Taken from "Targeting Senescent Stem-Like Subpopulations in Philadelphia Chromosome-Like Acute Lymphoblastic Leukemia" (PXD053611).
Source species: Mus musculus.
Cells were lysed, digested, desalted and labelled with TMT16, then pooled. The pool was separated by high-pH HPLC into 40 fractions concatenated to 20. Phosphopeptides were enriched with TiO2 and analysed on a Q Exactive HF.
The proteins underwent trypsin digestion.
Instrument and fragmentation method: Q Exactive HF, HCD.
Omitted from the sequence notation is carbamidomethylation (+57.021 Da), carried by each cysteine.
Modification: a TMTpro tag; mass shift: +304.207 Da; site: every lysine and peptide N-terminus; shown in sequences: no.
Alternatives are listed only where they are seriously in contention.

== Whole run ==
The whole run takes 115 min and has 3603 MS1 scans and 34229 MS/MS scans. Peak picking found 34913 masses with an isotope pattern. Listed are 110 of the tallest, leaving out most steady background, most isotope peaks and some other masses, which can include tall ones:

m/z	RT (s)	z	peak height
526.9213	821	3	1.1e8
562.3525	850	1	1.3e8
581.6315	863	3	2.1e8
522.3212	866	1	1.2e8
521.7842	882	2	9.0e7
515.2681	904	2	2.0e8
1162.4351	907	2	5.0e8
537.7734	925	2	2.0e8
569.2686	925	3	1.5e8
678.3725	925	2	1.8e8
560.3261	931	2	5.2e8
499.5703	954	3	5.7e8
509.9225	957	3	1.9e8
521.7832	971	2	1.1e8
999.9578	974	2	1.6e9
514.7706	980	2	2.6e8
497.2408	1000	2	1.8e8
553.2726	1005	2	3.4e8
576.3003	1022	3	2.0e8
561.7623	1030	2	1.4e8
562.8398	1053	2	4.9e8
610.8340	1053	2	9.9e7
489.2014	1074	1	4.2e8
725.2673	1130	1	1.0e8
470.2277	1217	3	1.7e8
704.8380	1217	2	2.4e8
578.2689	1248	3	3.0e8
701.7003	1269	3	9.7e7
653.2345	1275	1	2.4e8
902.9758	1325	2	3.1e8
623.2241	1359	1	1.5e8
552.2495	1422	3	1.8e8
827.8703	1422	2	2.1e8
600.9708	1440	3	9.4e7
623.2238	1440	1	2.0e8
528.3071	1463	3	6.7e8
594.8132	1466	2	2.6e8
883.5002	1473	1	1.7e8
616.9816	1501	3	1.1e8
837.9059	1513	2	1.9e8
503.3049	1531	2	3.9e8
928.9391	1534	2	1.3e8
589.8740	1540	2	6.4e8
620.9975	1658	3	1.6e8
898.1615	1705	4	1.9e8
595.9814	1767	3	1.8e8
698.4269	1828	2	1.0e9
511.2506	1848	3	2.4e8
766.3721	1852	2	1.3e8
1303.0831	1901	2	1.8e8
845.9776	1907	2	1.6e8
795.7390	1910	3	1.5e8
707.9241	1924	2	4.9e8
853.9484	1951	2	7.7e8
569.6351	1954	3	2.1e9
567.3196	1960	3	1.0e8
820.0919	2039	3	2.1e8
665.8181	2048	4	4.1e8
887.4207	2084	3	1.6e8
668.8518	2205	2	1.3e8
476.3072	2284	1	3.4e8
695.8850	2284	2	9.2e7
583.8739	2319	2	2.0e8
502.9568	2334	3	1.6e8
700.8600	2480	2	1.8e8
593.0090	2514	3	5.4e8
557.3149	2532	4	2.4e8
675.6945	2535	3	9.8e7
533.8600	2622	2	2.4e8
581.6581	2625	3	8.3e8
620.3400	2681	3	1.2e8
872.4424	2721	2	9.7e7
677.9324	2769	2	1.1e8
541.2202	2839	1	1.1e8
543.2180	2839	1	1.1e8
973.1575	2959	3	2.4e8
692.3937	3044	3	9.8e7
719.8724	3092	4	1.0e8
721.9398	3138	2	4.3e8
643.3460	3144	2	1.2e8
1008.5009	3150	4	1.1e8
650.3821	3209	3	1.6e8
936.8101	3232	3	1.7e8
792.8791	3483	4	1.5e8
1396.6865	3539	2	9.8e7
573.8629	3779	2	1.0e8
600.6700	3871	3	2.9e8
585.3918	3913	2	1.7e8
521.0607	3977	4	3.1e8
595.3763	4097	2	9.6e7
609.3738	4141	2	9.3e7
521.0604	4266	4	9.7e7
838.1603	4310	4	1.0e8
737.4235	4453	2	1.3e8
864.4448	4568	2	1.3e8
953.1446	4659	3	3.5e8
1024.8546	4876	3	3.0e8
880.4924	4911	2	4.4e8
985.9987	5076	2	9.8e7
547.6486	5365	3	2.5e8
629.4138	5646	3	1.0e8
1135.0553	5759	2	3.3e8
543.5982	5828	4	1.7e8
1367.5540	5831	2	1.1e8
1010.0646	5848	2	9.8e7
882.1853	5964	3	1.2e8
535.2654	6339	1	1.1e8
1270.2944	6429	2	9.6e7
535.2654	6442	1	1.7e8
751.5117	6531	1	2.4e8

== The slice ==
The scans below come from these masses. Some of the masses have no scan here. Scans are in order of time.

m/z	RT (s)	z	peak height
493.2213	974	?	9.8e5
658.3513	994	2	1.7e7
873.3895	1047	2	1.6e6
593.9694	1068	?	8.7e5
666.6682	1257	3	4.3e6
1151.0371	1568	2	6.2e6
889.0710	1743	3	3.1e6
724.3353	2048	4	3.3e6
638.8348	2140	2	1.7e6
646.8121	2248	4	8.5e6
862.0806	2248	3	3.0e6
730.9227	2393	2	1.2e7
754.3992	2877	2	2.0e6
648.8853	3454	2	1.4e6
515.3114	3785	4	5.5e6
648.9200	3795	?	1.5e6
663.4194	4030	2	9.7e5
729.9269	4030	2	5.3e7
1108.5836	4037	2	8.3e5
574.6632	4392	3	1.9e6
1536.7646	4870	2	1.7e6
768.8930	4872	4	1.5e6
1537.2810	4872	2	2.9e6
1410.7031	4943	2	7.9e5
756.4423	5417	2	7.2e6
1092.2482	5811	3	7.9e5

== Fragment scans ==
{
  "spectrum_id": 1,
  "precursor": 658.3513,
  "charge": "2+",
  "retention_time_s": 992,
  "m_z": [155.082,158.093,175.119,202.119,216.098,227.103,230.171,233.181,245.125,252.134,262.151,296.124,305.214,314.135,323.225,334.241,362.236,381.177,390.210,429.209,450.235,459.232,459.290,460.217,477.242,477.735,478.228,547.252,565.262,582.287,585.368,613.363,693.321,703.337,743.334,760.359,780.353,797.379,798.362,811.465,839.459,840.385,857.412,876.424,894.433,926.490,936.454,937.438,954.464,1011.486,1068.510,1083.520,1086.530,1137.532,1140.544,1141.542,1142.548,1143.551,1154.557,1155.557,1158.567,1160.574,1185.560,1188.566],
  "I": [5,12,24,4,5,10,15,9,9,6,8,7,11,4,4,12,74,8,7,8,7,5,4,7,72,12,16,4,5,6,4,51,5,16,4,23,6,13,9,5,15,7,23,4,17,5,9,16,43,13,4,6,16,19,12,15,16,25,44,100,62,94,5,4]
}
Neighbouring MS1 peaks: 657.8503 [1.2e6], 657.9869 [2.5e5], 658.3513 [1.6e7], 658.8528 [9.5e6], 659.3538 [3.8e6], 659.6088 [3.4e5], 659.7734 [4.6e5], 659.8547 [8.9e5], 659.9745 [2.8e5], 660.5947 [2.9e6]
Top hit: GPPGPESQSR (99%)
Assigned peaks:
155.082	internal PG
158.093	y1-NH3
175.119	y1
216.098	internal SQ
227.103	internal PE
245.125	y2-NH3
252.134	internal PPG
262.151	y2
296.124	internal PES-H2O
305.214	cleaved tag
314.135	internal PES
334.241	a1
362.236	b1
381.177	internal PGPE
390.210	y3
429.209	y8²⁺
459.232	y4-H2O
459.290	b2
460.217	y4-NH3
477.242	y4
477.735	y9²⁺
478.228	internal PPGPE
565.262	internal PPGPES
585.368	a4
613.363	b4
703.337	y6
743.334	y7-NH3
760.359	y7
811.465	a6
839.459	b6
840.385	y8-NH3
857.412	y8
926.490	b7
936.454	y9-H2O
937.438	y9-NH3
954.464	y9

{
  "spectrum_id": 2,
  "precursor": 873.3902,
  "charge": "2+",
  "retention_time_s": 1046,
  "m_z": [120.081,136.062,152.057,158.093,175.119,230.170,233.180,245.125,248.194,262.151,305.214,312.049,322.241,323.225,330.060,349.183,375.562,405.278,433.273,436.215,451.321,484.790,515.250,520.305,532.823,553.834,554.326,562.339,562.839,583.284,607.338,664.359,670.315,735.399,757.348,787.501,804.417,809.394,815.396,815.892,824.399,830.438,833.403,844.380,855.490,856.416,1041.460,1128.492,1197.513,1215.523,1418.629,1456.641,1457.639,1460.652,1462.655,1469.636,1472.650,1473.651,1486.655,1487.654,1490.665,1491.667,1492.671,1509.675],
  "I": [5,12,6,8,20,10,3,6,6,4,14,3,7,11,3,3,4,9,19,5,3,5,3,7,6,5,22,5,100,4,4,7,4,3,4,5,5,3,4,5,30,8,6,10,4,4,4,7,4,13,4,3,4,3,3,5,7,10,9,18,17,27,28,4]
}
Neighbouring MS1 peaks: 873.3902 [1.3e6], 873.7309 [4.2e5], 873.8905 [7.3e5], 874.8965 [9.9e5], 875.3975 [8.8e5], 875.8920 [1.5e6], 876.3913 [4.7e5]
Top hit: QSSGAS[+79.9663]SSSFSSSR (98%)
Assigned peaks:
120.081	imm. F
158.093	y1-NH3
175.119	y1
245.125	y2-NH3
262.151	y2
305.214	cleaved tag
349.183	y3
405.278	a1
433.273	b1
436.215	y4
520.305	b2
583.284	y5
607.338	b3
664.359	b4
670.315	y6
735.399	b5
757.348	y7
804.417	b6-H3PO4
824.399	parent-H3PO4²⁺
844.380	y8
1041.460	y11-H3PO4
1128.492	y12-H3PO4
1215.523	y13-H3PO4

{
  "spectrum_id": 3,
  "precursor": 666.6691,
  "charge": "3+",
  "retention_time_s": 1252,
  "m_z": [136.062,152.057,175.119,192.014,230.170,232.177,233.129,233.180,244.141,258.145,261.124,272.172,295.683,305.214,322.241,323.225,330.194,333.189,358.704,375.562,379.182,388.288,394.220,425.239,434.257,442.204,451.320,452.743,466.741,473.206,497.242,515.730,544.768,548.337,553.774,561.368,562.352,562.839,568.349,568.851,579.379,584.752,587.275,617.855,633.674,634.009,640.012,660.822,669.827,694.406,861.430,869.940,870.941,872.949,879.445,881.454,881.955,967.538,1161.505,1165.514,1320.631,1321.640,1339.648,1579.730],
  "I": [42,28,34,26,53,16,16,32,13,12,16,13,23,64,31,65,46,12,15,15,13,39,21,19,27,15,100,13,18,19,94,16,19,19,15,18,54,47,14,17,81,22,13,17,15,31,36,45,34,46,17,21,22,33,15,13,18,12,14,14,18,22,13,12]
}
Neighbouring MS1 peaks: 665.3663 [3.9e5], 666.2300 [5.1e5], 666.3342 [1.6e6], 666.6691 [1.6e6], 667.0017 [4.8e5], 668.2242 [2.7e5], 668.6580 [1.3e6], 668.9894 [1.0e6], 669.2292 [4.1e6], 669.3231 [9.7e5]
Top hit: no confident match

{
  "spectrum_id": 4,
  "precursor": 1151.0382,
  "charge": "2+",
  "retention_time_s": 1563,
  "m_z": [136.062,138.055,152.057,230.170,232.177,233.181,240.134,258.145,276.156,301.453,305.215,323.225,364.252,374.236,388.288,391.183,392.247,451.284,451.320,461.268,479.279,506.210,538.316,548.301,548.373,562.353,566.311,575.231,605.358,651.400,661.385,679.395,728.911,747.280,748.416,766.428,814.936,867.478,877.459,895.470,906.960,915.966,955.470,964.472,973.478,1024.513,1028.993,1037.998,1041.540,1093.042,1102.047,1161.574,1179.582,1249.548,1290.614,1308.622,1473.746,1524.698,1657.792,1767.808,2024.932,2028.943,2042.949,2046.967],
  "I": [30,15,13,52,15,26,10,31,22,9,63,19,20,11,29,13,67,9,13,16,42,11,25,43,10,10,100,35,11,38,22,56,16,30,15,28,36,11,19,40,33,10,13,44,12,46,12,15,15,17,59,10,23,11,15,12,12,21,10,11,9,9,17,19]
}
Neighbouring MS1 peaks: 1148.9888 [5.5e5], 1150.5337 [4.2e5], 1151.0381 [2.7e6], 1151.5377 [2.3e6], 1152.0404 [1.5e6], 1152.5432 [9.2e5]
Top hit: SSSS[+79.9663]VHLM[+15.9949]PQS[+79.9663]NNK via the M+1 peak (60%) / SSS[+79.9663]S[+79.9663]VHLM[+15.9949]PQSNNK via the M+1 peak (5%) / something else (35%)
Assigned peaks (first sequence):
305.215	cleaved tag
364.252	a1
392.247	b1
451.284	a2
451.320	y1
461.268	b2-H2O
479.279	b2
538.316	a3
548.301	b3-H2O
566.311	b3

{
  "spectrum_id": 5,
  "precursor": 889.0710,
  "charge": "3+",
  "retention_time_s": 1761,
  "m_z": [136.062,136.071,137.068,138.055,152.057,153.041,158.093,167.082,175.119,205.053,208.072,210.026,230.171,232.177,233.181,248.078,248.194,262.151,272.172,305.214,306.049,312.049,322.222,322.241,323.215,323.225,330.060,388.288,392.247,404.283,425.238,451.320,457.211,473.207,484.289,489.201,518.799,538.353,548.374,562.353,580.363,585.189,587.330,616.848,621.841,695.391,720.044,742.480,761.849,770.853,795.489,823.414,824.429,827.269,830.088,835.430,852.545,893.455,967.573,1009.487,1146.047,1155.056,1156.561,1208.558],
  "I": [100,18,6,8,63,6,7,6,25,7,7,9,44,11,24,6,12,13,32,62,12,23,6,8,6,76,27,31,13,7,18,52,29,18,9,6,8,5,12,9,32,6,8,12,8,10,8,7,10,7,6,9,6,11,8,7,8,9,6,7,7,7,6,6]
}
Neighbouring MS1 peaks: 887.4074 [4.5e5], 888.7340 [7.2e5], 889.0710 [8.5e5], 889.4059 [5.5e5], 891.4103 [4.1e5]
Top hit: KDDS[+79.9663]HSAEDS[+79.9663]EDEK via the M+1 peak (85%) / KDDS[+79.9663]HS[+79.9663]AEDSEDEK via the M+1 peak (10%)
Assigned peaks (first sequence):
305.214	cleaved tag
451.320	y1
484.289	b3²⁺
518.799	b4-H3PO4²⁺
562.353	y2-H2O
580.363	y2
587.330	b5-H3PO4²⁺
695.391	y3
824.429	y4
852.545	b2
893.455	y5-H3PO4
967.573	b3
1208.558	y8-H3PO4

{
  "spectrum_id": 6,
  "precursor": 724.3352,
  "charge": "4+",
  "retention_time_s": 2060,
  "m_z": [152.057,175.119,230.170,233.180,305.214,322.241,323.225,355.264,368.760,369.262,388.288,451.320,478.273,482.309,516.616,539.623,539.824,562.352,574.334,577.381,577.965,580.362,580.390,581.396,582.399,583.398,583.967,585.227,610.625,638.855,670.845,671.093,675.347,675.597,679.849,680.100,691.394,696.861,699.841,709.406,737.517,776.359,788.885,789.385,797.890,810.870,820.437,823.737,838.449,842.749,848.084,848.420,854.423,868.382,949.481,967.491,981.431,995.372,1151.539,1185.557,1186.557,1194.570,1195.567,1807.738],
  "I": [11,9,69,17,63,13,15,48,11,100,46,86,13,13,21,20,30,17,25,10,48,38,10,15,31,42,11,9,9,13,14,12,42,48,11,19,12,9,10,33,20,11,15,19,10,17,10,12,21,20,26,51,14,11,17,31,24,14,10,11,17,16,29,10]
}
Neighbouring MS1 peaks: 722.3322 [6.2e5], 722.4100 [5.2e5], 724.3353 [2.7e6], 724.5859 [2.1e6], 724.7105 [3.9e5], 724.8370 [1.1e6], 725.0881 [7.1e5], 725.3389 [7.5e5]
Top hit: KPEDS[+79.9663]ERDS[+79.9663]DEEEEK (99%)
Assigned peaks:
305.214	cleaved tag
369.262	b1²⁺
451.320	y1
482.309	b3²⁺
539.824	b4²⁺
562.352	y2-H2O
574.334	b5-H3PO4²⁺
580.362	y2
638.855	b6-H3PO4²⁺
691.394	y3-H2O
699.841	parent-H3PO4⁴⁺
709.406	y3
737.517	b1
776.359	y10-H3PO4²⁺
820.437	y4-H2O
838.449	y4
949.481	y5-H2O
967.491	y5
1151.539	y7-H3PO4

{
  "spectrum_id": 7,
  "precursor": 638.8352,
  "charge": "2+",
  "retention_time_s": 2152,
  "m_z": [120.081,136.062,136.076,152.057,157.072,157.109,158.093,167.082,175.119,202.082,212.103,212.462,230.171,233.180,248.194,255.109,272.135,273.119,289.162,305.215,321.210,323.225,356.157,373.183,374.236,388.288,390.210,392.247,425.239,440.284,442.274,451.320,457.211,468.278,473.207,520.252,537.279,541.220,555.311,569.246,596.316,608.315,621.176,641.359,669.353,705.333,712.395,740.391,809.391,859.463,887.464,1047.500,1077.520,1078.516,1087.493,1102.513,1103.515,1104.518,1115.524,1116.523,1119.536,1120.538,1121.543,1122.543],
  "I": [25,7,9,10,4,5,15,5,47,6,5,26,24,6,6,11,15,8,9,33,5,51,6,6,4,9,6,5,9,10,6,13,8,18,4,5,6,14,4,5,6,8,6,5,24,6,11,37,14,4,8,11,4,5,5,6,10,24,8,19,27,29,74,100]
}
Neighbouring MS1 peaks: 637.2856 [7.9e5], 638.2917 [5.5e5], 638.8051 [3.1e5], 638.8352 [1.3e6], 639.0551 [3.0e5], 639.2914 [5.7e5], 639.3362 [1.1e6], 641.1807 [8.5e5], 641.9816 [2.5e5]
Top hit: YSNAFTNR (99%)
Assigned peaks:
120.081	imm. F
136.076	imm. Y
157.109	y1-H2O
158.093	y1-NH3
175.119	y1
255.109	internal SNA-H2O
272.135	y2-NH3
273.119	internal SNA
289.162	y2
305.215	cleaved tag
373.183	y3-NH3
390.210	y3
440.284	a1
468.278	b1
520.252	y4-NH3
537.279	y4
555.311	b2
608.315	y5
641.359	a3
669.353	b3
705.333	y6-NH3
712.395	a4
740.391	b4
809.391	y7
859.463	a5
887.464	b5

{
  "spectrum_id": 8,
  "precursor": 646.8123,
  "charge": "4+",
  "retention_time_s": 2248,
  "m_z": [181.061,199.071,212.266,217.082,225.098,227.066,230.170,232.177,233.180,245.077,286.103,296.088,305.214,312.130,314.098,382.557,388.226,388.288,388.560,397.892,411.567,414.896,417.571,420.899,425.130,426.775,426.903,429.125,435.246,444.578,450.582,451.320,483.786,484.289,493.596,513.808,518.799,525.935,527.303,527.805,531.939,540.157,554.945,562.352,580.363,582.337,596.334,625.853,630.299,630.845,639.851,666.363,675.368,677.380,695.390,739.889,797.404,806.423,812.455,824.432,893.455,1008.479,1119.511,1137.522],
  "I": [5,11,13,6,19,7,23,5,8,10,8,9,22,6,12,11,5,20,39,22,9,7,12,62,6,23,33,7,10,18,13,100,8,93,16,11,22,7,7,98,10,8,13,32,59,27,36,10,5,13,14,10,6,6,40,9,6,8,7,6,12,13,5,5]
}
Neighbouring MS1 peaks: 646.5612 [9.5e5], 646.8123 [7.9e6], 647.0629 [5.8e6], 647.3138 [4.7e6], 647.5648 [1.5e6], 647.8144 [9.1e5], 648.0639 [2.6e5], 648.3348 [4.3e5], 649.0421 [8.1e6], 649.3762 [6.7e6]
Top hit: KDDSHSAEDS[+79.9663]EDEK (99%)
Assigned peaks:
217.082	internal ED-CO
225.098	internal SH
227.066	internal ED-H2O
245.077	internal ED
305.214	cleaved tag
312.130	internal SHS
397.892	b5³⁺
426.775	b2²⁺
426.903	b6³⁺
450.582	b7³⁺
451.320	y1
484.289	b3²⁺
493.596	b8³⁺
518.799	b4-H2O²⁺
527.805	b4²⁺
531.939	b9³⁺
562.352	y2-H2O
580.363	y2
596.334	b5²⁺
630.845	b6-H2O²⁺
639.851	b6²⁺
666.363	b7-H2O²⁺
675.368	b7²⁺
677.380	y3-H2O
695.390	y3
739.889	b8²⁺
797.404	b9²⁺
806.423	y4-H2O
824.432	y4
893.455	y5-H3PO4
1008.479	y6-H3PO4
1137.522	y7-H3PO4

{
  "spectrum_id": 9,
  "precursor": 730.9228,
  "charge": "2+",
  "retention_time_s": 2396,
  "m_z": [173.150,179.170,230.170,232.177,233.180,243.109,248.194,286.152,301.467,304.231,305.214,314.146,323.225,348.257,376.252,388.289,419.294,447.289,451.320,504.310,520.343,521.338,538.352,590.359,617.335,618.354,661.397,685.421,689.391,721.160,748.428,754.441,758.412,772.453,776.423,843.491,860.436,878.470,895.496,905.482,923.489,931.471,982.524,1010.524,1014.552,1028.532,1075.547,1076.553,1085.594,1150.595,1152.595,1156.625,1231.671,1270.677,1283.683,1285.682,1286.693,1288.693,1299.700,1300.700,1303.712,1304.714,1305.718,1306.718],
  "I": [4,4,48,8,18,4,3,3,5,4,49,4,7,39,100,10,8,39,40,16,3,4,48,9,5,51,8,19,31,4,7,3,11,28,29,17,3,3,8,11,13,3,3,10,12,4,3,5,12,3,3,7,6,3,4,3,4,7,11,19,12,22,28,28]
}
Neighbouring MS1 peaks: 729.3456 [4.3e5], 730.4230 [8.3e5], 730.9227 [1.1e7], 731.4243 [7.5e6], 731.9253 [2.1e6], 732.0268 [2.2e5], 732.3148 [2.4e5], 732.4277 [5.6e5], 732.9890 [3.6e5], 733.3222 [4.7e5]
Top hit: AAGNASFSK (99%)
Assigned peaks:
243.109	internal AGN
305.214	cleaved tag
314.146	internal AGNA
348.257	a1
376.252	b1
419.294	a2
447.289	b2
451.320	y1
504.310	b3
520.343	y2-H2O
538.352	y2
590.359	a4
618.354	b4
661.397	a5
685.421	y3
689.391	b5
748.428	a6
754.441	y4-H2O
758.412	b6-H2O
772.453	y4
776.423	b6
843.491	y5
895.496	a7
905.482	b7-H2O
923.489	b7
982.524	a8
1010.524	b8
1014.552	y7
1085.594	y8

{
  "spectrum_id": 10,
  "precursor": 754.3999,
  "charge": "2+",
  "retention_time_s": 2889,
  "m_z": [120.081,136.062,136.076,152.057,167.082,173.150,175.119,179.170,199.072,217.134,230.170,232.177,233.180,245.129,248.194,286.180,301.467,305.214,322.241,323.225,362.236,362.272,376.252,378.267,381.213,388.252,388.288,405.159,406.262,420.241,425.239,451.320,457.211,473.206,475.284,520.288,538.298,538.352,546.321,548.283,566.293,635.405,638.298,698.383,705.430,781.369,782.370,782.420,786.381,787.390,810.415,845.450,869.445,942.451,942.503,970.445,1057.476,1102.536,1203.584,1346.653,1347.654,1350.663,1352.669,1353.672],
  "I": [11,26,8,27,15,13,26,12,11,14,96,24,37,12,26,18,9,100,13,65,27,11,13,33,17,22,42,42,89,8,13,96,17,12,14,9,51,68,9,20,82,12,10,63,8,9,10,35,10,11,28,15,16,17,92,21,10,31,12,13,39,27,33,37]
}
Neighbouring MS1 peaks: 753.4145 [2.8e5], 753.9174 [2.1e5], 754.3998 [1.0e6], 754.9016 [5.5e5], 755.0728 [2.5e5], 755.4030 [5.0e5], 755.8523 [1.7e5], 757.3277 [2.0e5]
Top hit: TCPFCSK (99%)
Assigned peaks:
120.081	imm. F
305.214	cleaved tag
378.267	a1
405.159	internal CPF
406.262	b1
451.320	y1
538.298	a2
538.352	y2
548.283	b2-H2O
566.293	b2
698.383	y3
782.420	a4
810.415	b4
845.450	y4
942.451	a5
942.503	y5
970.445	b5
1057.476	b6
1102.536	y6

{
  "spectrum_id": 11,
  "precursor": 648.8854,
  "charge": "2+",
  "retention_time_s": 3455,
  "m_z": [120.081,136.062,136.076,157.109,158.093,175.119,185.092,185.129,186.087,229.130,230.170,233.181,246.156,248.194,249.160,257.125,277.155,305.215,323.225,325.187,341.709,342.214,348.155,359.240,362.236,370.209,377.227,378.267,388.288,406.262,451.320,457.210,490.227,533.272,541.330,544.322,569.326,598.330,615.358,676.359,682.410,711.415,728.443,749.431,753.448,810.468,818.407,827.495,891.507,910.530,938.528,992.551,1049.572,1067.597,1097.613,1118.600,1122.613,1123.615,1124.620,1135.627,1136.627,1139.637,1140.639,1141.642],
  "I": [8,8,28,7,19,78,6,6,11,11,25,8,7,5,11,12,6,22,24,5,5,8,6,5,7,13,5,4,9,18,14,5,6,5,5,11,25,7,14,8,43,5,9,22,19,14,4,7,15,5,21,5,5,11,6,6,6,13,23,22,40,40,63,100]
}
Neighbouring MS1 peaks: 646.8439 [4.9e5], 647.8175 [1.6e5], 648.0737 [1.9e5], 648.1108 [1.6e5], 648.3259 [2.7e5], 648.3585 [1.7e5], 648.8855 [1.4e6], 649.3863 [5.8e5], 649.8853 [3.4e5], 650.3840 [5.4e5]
Top hit: TYLAGQIAR (99%)
Assigned peaks:
136.076	imm. Y
157.109	y1-H2O
158.093	y1-NH3
175.119	y1
229.130	y2-NH3
246.156	y2
257.125	internal AGQ
305.215	cleaved tag
342.214	y3-NH3
359.240	y3
370.209	internal LAGQ
378.267	a1
406.262	b1
541.330	a2
544.322	y5
569.326	b2
598.330	y6-NH3
615.358	y6
682.410	b3
711.415	y7-NH3
728.443	y7
753.448	b4
810.468	b5
891.507	y8
910.530	a6
938.528	b6

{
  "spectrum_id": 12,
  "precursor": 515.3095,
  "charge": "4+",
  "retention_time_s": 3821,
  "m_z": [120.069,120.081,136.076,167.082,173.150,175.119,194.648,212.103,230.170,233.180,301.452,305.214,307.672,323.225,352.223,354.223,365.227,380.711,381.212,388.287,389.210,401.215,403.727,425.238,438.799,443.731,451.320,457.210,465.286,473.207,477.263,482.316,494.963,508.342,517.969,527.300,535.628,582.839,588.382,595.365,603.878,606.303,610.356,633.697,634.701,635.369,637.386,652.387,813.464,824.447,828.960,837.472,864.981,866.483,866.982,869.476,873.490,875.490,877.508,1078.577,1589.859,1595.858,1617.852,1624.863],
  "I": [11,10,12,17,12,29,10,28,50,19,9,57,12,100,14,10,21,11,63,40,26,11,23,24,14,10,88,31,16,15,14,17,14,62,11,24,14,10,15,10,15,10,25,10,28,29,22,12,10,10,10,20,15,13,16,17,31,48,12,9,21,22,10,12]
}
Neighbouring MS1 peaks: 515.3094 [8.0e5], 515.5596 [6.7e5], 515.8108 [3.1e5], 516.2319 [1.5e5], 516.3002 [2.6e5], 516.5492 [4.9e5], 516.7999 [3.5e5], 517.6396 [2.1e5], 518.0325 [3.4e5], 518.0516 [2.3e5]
Top hit: RKSPENTEGK (99%)
Assigned peaks:
305.214	cleaved tag
438.799	b2-NH3²⁺
451.320	y1
482.316	b3-NH3²⁺
508.342	y2
595.365	b5-NH3²⁺
603.878	b5²⁺
637.386	y3
652.387	b6-NH3²⁺
1078.577	y7

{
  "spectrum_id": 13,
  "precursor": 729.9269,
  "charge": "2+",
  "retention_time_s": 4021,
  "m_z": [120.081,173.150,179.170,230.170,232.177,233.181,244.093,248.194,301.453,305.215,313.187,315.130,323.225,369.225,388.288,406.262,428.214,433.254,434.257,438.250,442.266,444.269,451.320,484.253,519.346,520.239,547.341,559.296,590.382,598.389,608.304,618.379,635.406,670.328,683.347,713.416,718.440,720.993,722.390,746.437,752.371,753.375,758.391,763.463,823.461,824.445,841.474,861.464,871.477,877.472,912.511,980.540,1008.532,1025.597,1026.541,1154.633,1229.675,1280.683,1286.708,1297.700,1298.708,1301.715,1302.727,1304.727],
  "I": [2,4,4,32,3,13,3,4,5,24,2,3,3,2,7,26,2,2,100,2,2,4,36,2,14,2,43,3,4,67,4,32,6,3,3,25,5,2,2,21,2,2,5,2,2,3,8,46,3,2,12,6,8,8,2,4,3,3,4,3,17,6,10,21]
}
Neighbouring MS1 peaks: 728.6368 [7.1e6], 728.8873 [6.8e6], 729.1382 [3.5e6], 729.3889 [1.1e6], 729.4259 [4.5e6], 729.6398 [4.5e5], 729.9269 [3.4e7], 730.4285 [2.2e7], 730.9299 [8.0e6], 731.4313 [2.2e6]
Top hit: EIAQDFK (99%)
Assigned peaks:
120.081	imm. F
244.093	internal QD
305.215	cleaved tag
313.187	internal IAQ
315.130	internal AQD
406.262	a1
428.214	internal IAQD
434.257	b1
451.320	y1
519.346	a2
547.341	b2
590.382	a3
598.389	y2
618.379	b3
713.416	y3
718.440	a4
746.437	b4
823.461	y4-H2O
824.445	y4-NH3
841.474	y4
861.464	b5
912.511	y5
980.540	a6
1008.532	b6
1025.597	y6

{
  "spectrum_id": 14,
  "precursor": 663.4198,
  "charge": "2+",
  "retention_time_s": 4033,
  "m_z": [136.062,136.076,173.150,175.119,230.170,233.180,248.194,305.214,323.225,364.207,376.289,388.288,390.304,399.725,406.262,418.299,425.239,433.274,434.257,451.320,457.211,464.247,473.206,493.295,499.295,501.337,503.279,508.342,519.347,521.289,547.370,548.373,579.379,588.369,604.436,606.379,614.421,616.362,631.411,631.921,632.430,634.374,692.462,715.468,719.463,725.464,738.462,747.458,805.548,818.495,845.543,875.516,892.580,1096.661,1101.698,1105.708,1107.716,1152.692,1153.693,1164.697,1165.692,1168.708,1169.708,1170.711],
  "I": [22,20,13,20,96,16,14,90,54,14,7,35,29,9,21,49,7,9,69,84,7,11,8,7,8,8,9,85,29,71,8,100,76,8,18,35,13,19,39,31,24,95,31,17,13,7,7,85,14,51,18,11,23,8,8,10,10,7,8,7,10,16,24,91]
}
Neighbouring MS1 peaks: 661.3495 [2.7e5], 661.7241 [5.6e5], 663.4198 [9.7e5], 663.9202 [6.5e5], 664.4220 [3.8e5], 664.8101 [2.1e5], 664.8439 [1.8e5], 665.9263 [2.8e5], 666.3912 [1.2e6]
Top hit: ESLLAGK (99%)
Assigned peaks:
305.214	cleaved tag
406.262	a1
434.257	b1
451.320	y1
493.295	a2
503.279	b2-H2O
508.342	y2
521.289	b2
579.379	y3
606.379	a3
616.362	b3-H2O
634.374	b3
692.462	y4
719.463	a4
747.458	b4
805.548	y5
818.495	b5
875.516	b6
892.580	y6

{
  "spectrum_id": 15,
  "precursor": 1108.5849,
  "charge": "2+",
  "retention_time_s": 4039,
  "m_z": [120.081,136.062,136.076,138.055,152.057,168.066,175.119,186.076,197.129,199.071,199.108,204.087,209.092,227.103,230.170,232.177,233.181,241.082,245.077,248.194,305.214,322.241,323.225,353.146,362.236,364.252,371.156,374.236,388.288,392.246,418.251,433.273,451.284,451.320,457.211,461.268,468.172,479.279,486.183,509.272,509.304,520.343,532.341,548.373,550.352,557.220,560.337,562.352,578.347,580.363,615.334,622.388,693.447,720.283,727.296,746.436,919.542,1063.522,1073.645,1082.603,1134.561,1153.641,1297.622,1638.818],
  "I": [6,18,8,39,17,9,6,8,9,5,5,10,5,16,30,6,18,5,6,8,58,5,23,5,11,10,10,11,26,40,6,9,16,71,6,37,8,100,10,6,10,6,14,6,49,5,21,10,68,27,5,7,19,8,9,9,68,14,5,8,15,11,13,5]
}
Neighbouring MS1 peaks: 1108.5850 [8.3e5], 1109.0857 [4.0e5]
Top hit: SSVPASDDAYPEIEK (99%)
Assigned peaks:
136.076	imm. Y
197.129	internal VP
199.108	internal PE-CO
209.092	internal PE-H2O
227.103	internal PE
305.214	cleaved tag
364.252	a1
371.156	internal PASD
392.246	b1
451.284	a2
451.320	y1
461.268	b2-H2O
479.279	b2
486.183	internal PASDD
550.352	a3
557.220	internal PASDDA
560.337	b3-H2O
562.352	y2-H2O
578.347	b3
580.363	y2
693.447	y3
746.436	b5
919.542	y5
1063.522	b8
1082.603	y6
1134.561	b9
1153.641	y7
1297.622	b10
1638.818	y12

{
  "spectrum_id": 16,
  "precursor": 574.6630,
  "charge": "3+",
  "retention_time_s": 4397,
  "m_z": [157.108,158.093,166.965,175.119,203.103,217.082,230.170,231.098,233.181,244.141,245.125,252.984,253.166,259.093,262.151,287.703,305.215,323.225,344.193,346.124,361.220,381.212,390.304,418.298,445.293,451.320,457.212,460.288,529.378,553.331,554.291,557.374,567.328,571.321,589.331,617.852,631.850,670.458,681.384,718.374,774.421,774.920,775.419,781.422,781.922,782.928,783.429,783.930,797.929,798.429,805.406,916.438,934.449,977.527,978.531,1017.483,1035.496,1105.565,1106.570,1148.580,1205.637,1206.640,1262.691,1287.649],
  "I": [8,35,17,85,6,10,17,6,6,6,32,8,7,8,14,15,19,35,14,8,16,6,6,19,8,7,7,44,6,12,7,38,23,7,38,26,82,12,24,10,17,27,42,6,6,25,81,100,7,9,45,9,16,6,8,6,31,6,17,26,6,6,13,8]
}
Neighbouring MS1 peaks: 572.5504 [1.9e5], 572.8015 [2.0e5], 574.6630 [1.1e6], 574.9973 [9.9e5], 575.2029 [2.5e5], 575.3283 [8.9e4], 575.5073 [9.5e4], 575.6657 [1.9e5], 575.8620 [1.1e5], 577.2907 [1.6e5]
Top hit: LRITESEEVVSR (99%)
Assigned peaks:
157.108	y1-H2O
158.093	y1-NH3
175.119	y1
203.103	internal TE-CO
217.082	internal ES
231.098	internal TE
244.141	y2-H2O
245.125	y2-NH3
259.093	internal EE
262.151	y2
287.703	b2²⁺
305.215	cleaved tag
344.193	y3-NH3
346.124	internal ESE
361.220	y3
390.304	a1
418.298	b1
460.288	y4
557.374	b2-NH3
567.328	b7²⁺
571.321	y5-H2O
589.331	y5
631.850	b8²⁺
670.458	b3-NH3
681.384	b9²⁺
718.374	y6
805.406	y7
916.438	y8-H2O
934.449	y8
1017.483	y9-H2O
1035.496	y9
1148.580	y10
1262.691	b8
1287.649	y11-NH3

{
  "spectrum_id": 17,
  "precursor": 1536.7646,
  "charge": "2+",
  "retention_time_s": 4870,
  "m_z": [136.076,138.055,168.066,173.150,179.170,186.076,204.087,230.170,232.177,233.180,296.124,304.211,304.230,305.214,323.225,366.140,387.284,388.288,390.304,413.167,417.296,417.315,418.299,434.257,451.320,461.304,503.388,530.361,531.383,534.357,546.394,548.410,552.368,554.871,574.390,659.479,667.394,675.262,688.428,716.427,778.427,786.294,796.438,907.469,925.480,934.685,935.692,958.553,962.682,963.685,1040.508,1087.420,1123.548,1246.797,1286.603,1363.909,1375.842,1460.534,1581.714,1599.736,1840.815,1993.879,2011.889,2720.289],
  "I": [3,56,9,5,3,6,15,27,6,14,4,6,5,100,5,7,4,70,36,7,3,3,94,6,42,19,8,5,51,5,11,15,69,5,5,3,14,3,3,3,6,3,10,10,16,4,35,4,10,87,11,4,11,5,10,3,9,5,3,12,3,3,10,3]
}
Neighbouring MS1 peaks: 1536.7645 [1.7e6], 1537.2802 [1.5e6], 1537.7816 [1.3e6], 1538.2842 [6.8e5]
Top hit: LLKPGEEPSEYT[+79.9663]DEEDTK (85%) / LLKPGEEPS[+79.9663]EYTDEEDTK (5%)
Assigned peaks (first sequence):
136.076	imm. Y
305.214	cleaved tag
390.304	a1
413.167	internal PGEE
418.299	b1
451.320	y1
503.388	a2
530.361	internal KP
531.383	b2
534.357	y2-H2O
546.394	internal LK
552.368	y2
667.394	y3
716.427	internal KPGE
778.427	y4-H2O
796.438	y4
907.469	y5-H2O
925.480	y5
935.692	a3
963.685	b3
1040.508	y6
1123.548	y7-H3PO4
1246.797	b6
1286.603	y8-H3PO4
1375.842	b7
1599.736	y11-H3PO4
2011.889	y15-H3PO4

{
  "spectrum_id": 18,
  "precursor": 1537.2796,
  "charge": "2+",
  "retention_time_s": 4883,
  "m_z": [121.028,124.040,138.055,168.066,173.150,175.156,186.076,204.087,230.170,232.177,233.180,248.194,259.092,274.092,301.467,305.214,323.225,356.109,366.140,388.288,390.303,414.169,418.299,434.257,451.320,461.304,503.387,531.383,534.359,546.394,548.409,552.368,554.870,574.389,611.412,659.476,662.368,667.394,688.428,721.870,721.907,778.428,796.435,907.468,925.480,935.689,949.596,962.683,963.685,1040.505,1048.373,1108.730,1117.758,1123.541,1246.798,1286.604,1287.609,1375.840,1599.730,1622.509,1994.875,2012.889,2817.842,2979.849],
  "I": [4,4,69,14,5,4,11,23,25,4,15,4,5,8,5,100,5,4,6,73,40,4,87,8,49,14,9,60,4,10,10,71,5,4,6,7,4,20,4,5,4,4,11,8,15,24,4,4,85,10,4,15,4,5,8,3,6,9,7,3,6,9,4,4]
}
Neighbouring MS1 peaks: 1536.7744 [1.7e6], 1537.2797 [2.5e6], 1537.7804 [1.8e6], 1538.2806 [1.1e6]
Top hit: LLKPGEEPSEYT[+79.9663]DEEDTK via the M+1 peak (85%) / LLKPGEEPS[+79.9663]EYTDEEDTK via the M+1 peak (10%)
Assigned peaks (first sequence):
259.092	internal EE
305.214	cleaved tag
390.303	a1
418.299	b1
451.320	y1
503.387	a2
531.383	b2
534.359	y2-H2O
546.394	internal LK
552.368	y2
667.394	y3
778.428	y4-H2O
796.435	y4
907.468	y5-H2O
925.480	y5
935.689	a3
963.685	b3
1040.505	y6
1117.758	b5
1123.541	y7-H3PO4
1246.798	b6
1286.604	y8-H3PO4
1287.609	y8-H3PO4 M+1
1375.840	b7
1599.730	y11-H3PO4

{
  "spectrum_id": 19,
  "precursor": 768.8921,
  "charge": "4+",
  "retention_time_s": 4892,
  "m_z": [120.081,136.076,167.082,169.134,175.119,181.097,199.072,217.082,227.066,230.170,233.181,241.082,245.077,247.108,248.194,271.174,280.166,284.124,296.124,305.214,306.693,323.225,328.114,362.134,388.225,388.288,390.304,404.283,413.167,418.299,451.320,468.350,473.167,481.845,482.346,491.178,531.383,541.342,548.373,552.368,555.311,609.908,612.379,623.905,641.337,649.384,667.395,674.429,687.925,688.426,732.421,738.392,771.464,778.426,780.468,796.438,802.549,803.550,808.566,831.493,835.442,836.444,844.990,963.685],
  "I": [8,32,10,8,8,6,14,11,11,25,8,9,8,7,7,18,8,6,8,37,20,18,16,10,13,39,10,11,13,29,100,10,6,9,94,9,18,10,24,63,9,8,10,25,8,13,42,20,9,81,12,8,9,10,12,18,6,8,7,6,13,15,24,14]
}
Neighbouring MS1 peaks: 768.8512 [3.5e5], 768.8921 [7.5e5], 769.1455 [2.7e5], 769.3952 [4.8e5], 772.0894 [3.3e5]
The same neutral mass as scan 17, in a different charge state and at about the same time. The peaks in common include scan 17's b1, b2, b3, y1, y2, y3 and y4.
Top hit: LLKPGEEPSEYT[+79.9663]DEEDTK (60%) / LLKPGEEPSEY[+79.9663]TDEEDTK (35%) / LLKPGEEPS[+79.9663]EYTDEEDTK (5%)
Assigned peaks (first sequence):
136.076	imm. Y
199.072	internal SE-H2O
217.082	internal SE
227.066	internal DE-H2O
245.077	internal DE
284.124	internal PGE
305.214	cleaved tag
390.304	a1
413.167	internal PGEE
418.299	b1
451.320	y1
482.346	b3²⁺
531.383	b2
552.368	y2
623.905	b6²⁺
649.384	y3-H2O
667.395	y3
688.426	b7²⁺
771.464	b9-H2O²⁺
778.426	y4-H2O
780.468	b9²⁺
796.438	y4
844.990	b10²⁺
963.685	b3

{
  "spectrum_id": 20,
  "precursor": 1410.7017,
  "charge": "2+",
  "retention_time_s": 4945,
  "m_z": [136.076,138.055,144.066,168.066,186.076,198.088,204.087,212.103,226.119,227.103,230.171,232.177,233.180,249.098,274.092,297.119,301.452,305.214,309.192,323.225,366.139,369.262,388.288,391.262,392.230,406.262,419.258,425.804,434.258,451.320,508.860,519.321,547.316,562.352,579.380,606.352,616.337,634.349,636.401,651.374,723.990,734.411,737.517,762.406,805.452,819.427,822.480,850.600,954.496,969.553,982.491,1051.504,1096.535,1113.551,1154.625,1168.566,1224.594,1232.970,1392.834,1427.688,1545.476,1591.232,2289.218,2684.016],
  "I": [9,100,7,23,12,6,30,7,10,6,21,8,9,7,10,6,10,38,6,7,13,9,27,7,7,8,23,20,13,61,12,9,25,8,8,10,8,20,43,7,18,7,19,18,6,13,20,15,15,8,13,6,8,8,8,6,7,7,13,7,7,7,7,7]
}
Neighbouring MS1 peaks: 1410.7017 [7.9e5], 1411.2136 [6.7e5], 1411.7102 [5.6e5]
Top hit: NQSQGYNQWQQGQFWGQK (90%)
Assigned peaks:
136.076	imm. Y
305.214	cleaved tag
391.262	a1
419.258	b1
451.320	y1
519.321	a2
547.316	b2
562.352	y2-NH3
579.380	y2
606.352	a3
616.337	b3-H2O
634.349	b3
636.401	y3
734.411	a4
762.406	b4
805.452	y4-NH3
819.427	b5
822.480	y4
954.496	a6
969.553	y5
982.491	b6
1096.535	b7
1154.625	y7
1224.594	b8

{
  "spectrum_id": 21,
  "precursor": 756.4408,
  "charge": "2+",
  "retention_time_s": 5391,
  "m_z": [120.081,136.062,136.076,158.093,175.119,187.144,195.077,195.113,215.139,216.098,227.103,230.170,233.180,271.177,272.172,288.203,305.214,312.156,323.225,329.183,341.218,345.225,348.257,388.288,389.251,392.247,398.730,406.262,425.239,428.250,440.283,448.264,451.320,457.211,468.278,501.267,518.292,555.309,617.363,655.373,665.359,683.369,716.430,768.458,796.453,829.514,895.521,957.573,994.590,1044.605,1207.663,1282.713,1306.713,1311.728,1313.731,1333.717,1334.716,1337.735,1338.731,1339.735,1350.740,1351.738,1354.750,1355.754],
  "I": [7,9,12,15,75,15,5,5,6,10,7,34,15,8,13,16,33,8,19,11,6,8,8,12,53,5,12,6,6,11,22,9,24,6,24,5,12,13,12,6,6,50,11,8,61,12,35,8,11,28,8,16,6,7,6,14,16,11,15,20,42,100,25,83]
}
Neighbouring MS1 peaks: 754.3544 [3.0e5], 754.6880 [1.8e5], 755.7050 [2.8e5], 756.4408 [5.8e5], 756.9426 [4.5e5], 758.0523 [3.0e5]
Top hit: YSQLVVETIR (99%)
Assigned peaks:
136.076	imm. Y
158.093	y1-NH3
175.119	y1
187.144	internal TI-CO
215.139	internal TI
216.098	internal SQ
271.177	y2-NH3
288.203	y2
305.214	cleaved tag
329.183	internal SQL
341.218	internal QLV
389.251	y3
428.250	internal SQLV
440.283	a1
468.278	b1
501.267	y4-NH3
518.292	y4
555.309	b2
617.363	y5
655.373	a3
665.359	b3-H2O
683.369	b3
716.430	y6
768.458	a4
796.453	b4
829.514	y7
895.521	b5
957.573	y8
994.590	b6
1044.605	y9
1207.663	b8-NH3

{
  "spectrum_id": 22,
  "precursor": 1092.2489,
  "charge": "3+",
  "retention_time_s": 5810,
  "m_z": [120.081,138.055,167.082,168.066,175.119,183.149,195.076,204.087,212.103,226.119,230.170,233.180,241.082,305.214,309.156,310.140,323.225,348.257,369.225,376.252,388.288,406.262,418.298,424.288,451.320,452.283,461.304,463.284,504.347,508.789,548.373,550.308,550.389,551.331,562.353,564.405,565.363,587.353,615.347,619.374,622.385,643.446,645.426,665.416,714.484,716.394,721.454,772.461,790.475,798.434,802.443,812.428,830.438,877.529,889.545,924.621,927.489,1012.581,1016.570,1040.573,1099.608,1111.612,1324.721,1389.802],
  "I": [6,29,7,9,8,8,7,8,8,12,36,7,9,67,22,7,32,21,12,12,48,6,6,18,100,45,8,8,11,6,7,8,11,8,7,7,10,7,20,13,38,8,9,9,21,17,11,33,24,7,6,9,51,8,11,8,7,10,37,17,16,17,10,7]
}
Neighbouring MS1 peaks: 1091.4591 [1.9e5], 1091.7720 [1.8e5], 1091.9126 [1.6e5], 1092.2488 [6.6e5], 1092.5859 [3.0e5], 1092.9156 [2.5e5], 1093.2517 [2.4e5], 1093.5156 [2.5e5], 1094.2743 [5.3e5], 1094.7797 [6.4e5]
Top hit: FYTNPIAKPIPQT[+79.9663]PES[+79.9663]VGNK via the M+1 peak (98%)
Assigned peaks:
120.081	imm. F
212.103	internal NP
226.119	internal PQ
305.214	cleaved tag
424.288	a1
451.320	y1
452.283	b1
504.347	internal AK
508.789	y7-H3PO4²⁺
565.363	y2
587.353	a2
615.347	b2
622.385	y3
643.446	internal KPI
714.484	internal PIAK
716.394	b3
721.454	y4
772.461	b8²⁺
790.475	y5-H3PO4
802.443	a4
812.428	b4-H2O
830.438	b4
877.529	b10²⁺
924.621	internal PIAKPI
927.489	b5
1012.581	a6
1016.570	y7-H3PO4
1040.573	b6
1111.612	b7

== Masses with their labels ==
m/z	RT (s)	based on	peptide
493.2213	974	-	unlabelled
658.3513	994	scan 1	GPPGPESQSR
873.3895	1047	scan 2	QSSGAS[+79.9663]SSSFSSSR
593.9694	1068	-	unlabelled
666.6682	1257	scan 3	unlabelled
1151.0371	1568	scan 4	SSSS[+79.9663]VHLM[+15.9949]PQS[+79.9663]NNK via the M+1 peak (uncertain)
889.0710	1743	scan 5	KDDS[+79.9663]HSAEDS[+79.9663]EDEK via the M+1 peak (site uncertain)
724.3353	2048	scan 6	KPEDS[+79.9663]ERDS[+79.9663]DEEEEK
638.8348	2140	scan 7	YSNAFTNR
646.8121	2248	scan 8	KDDSHSAEDS[+79.9663]EDEK
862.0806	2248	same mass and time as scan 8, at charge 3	KDDSHSAEDS[+79.9663]EDEK
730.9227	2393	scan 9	AAGNASFSK
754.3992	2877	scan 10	TCPFCSK
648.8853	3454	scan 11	TYLAGQIAR
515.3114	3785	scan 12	RKSPENTEGK
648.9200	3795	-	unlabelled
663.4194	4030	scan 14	ESLLAGK
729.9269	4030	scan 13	EIAQDFK
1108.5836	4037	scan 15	SSVPASDDAYPEIEK
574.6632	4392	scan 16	LRITESEEVVSR
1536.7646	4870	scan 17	LLKPGEEPSEYT[+79.9663]DEEDTK (site uncertain)
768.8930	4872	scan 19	LLKPGEEPSEYT[+79.9663]DEEDTK (site uncertain)
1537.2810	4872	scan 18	LLKPGEEPSEYT[+79.9663]DEEDTK via the M+1 peak (site uncertain)
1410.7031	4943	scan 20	NQSQGYNQWQQGQFWGQK
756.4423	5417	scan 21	YSQLVVETIR
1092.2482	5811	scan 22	FYTNPIAKPIPQT[+79.9663]PES[+79.9663]VGNK via the M+1 peak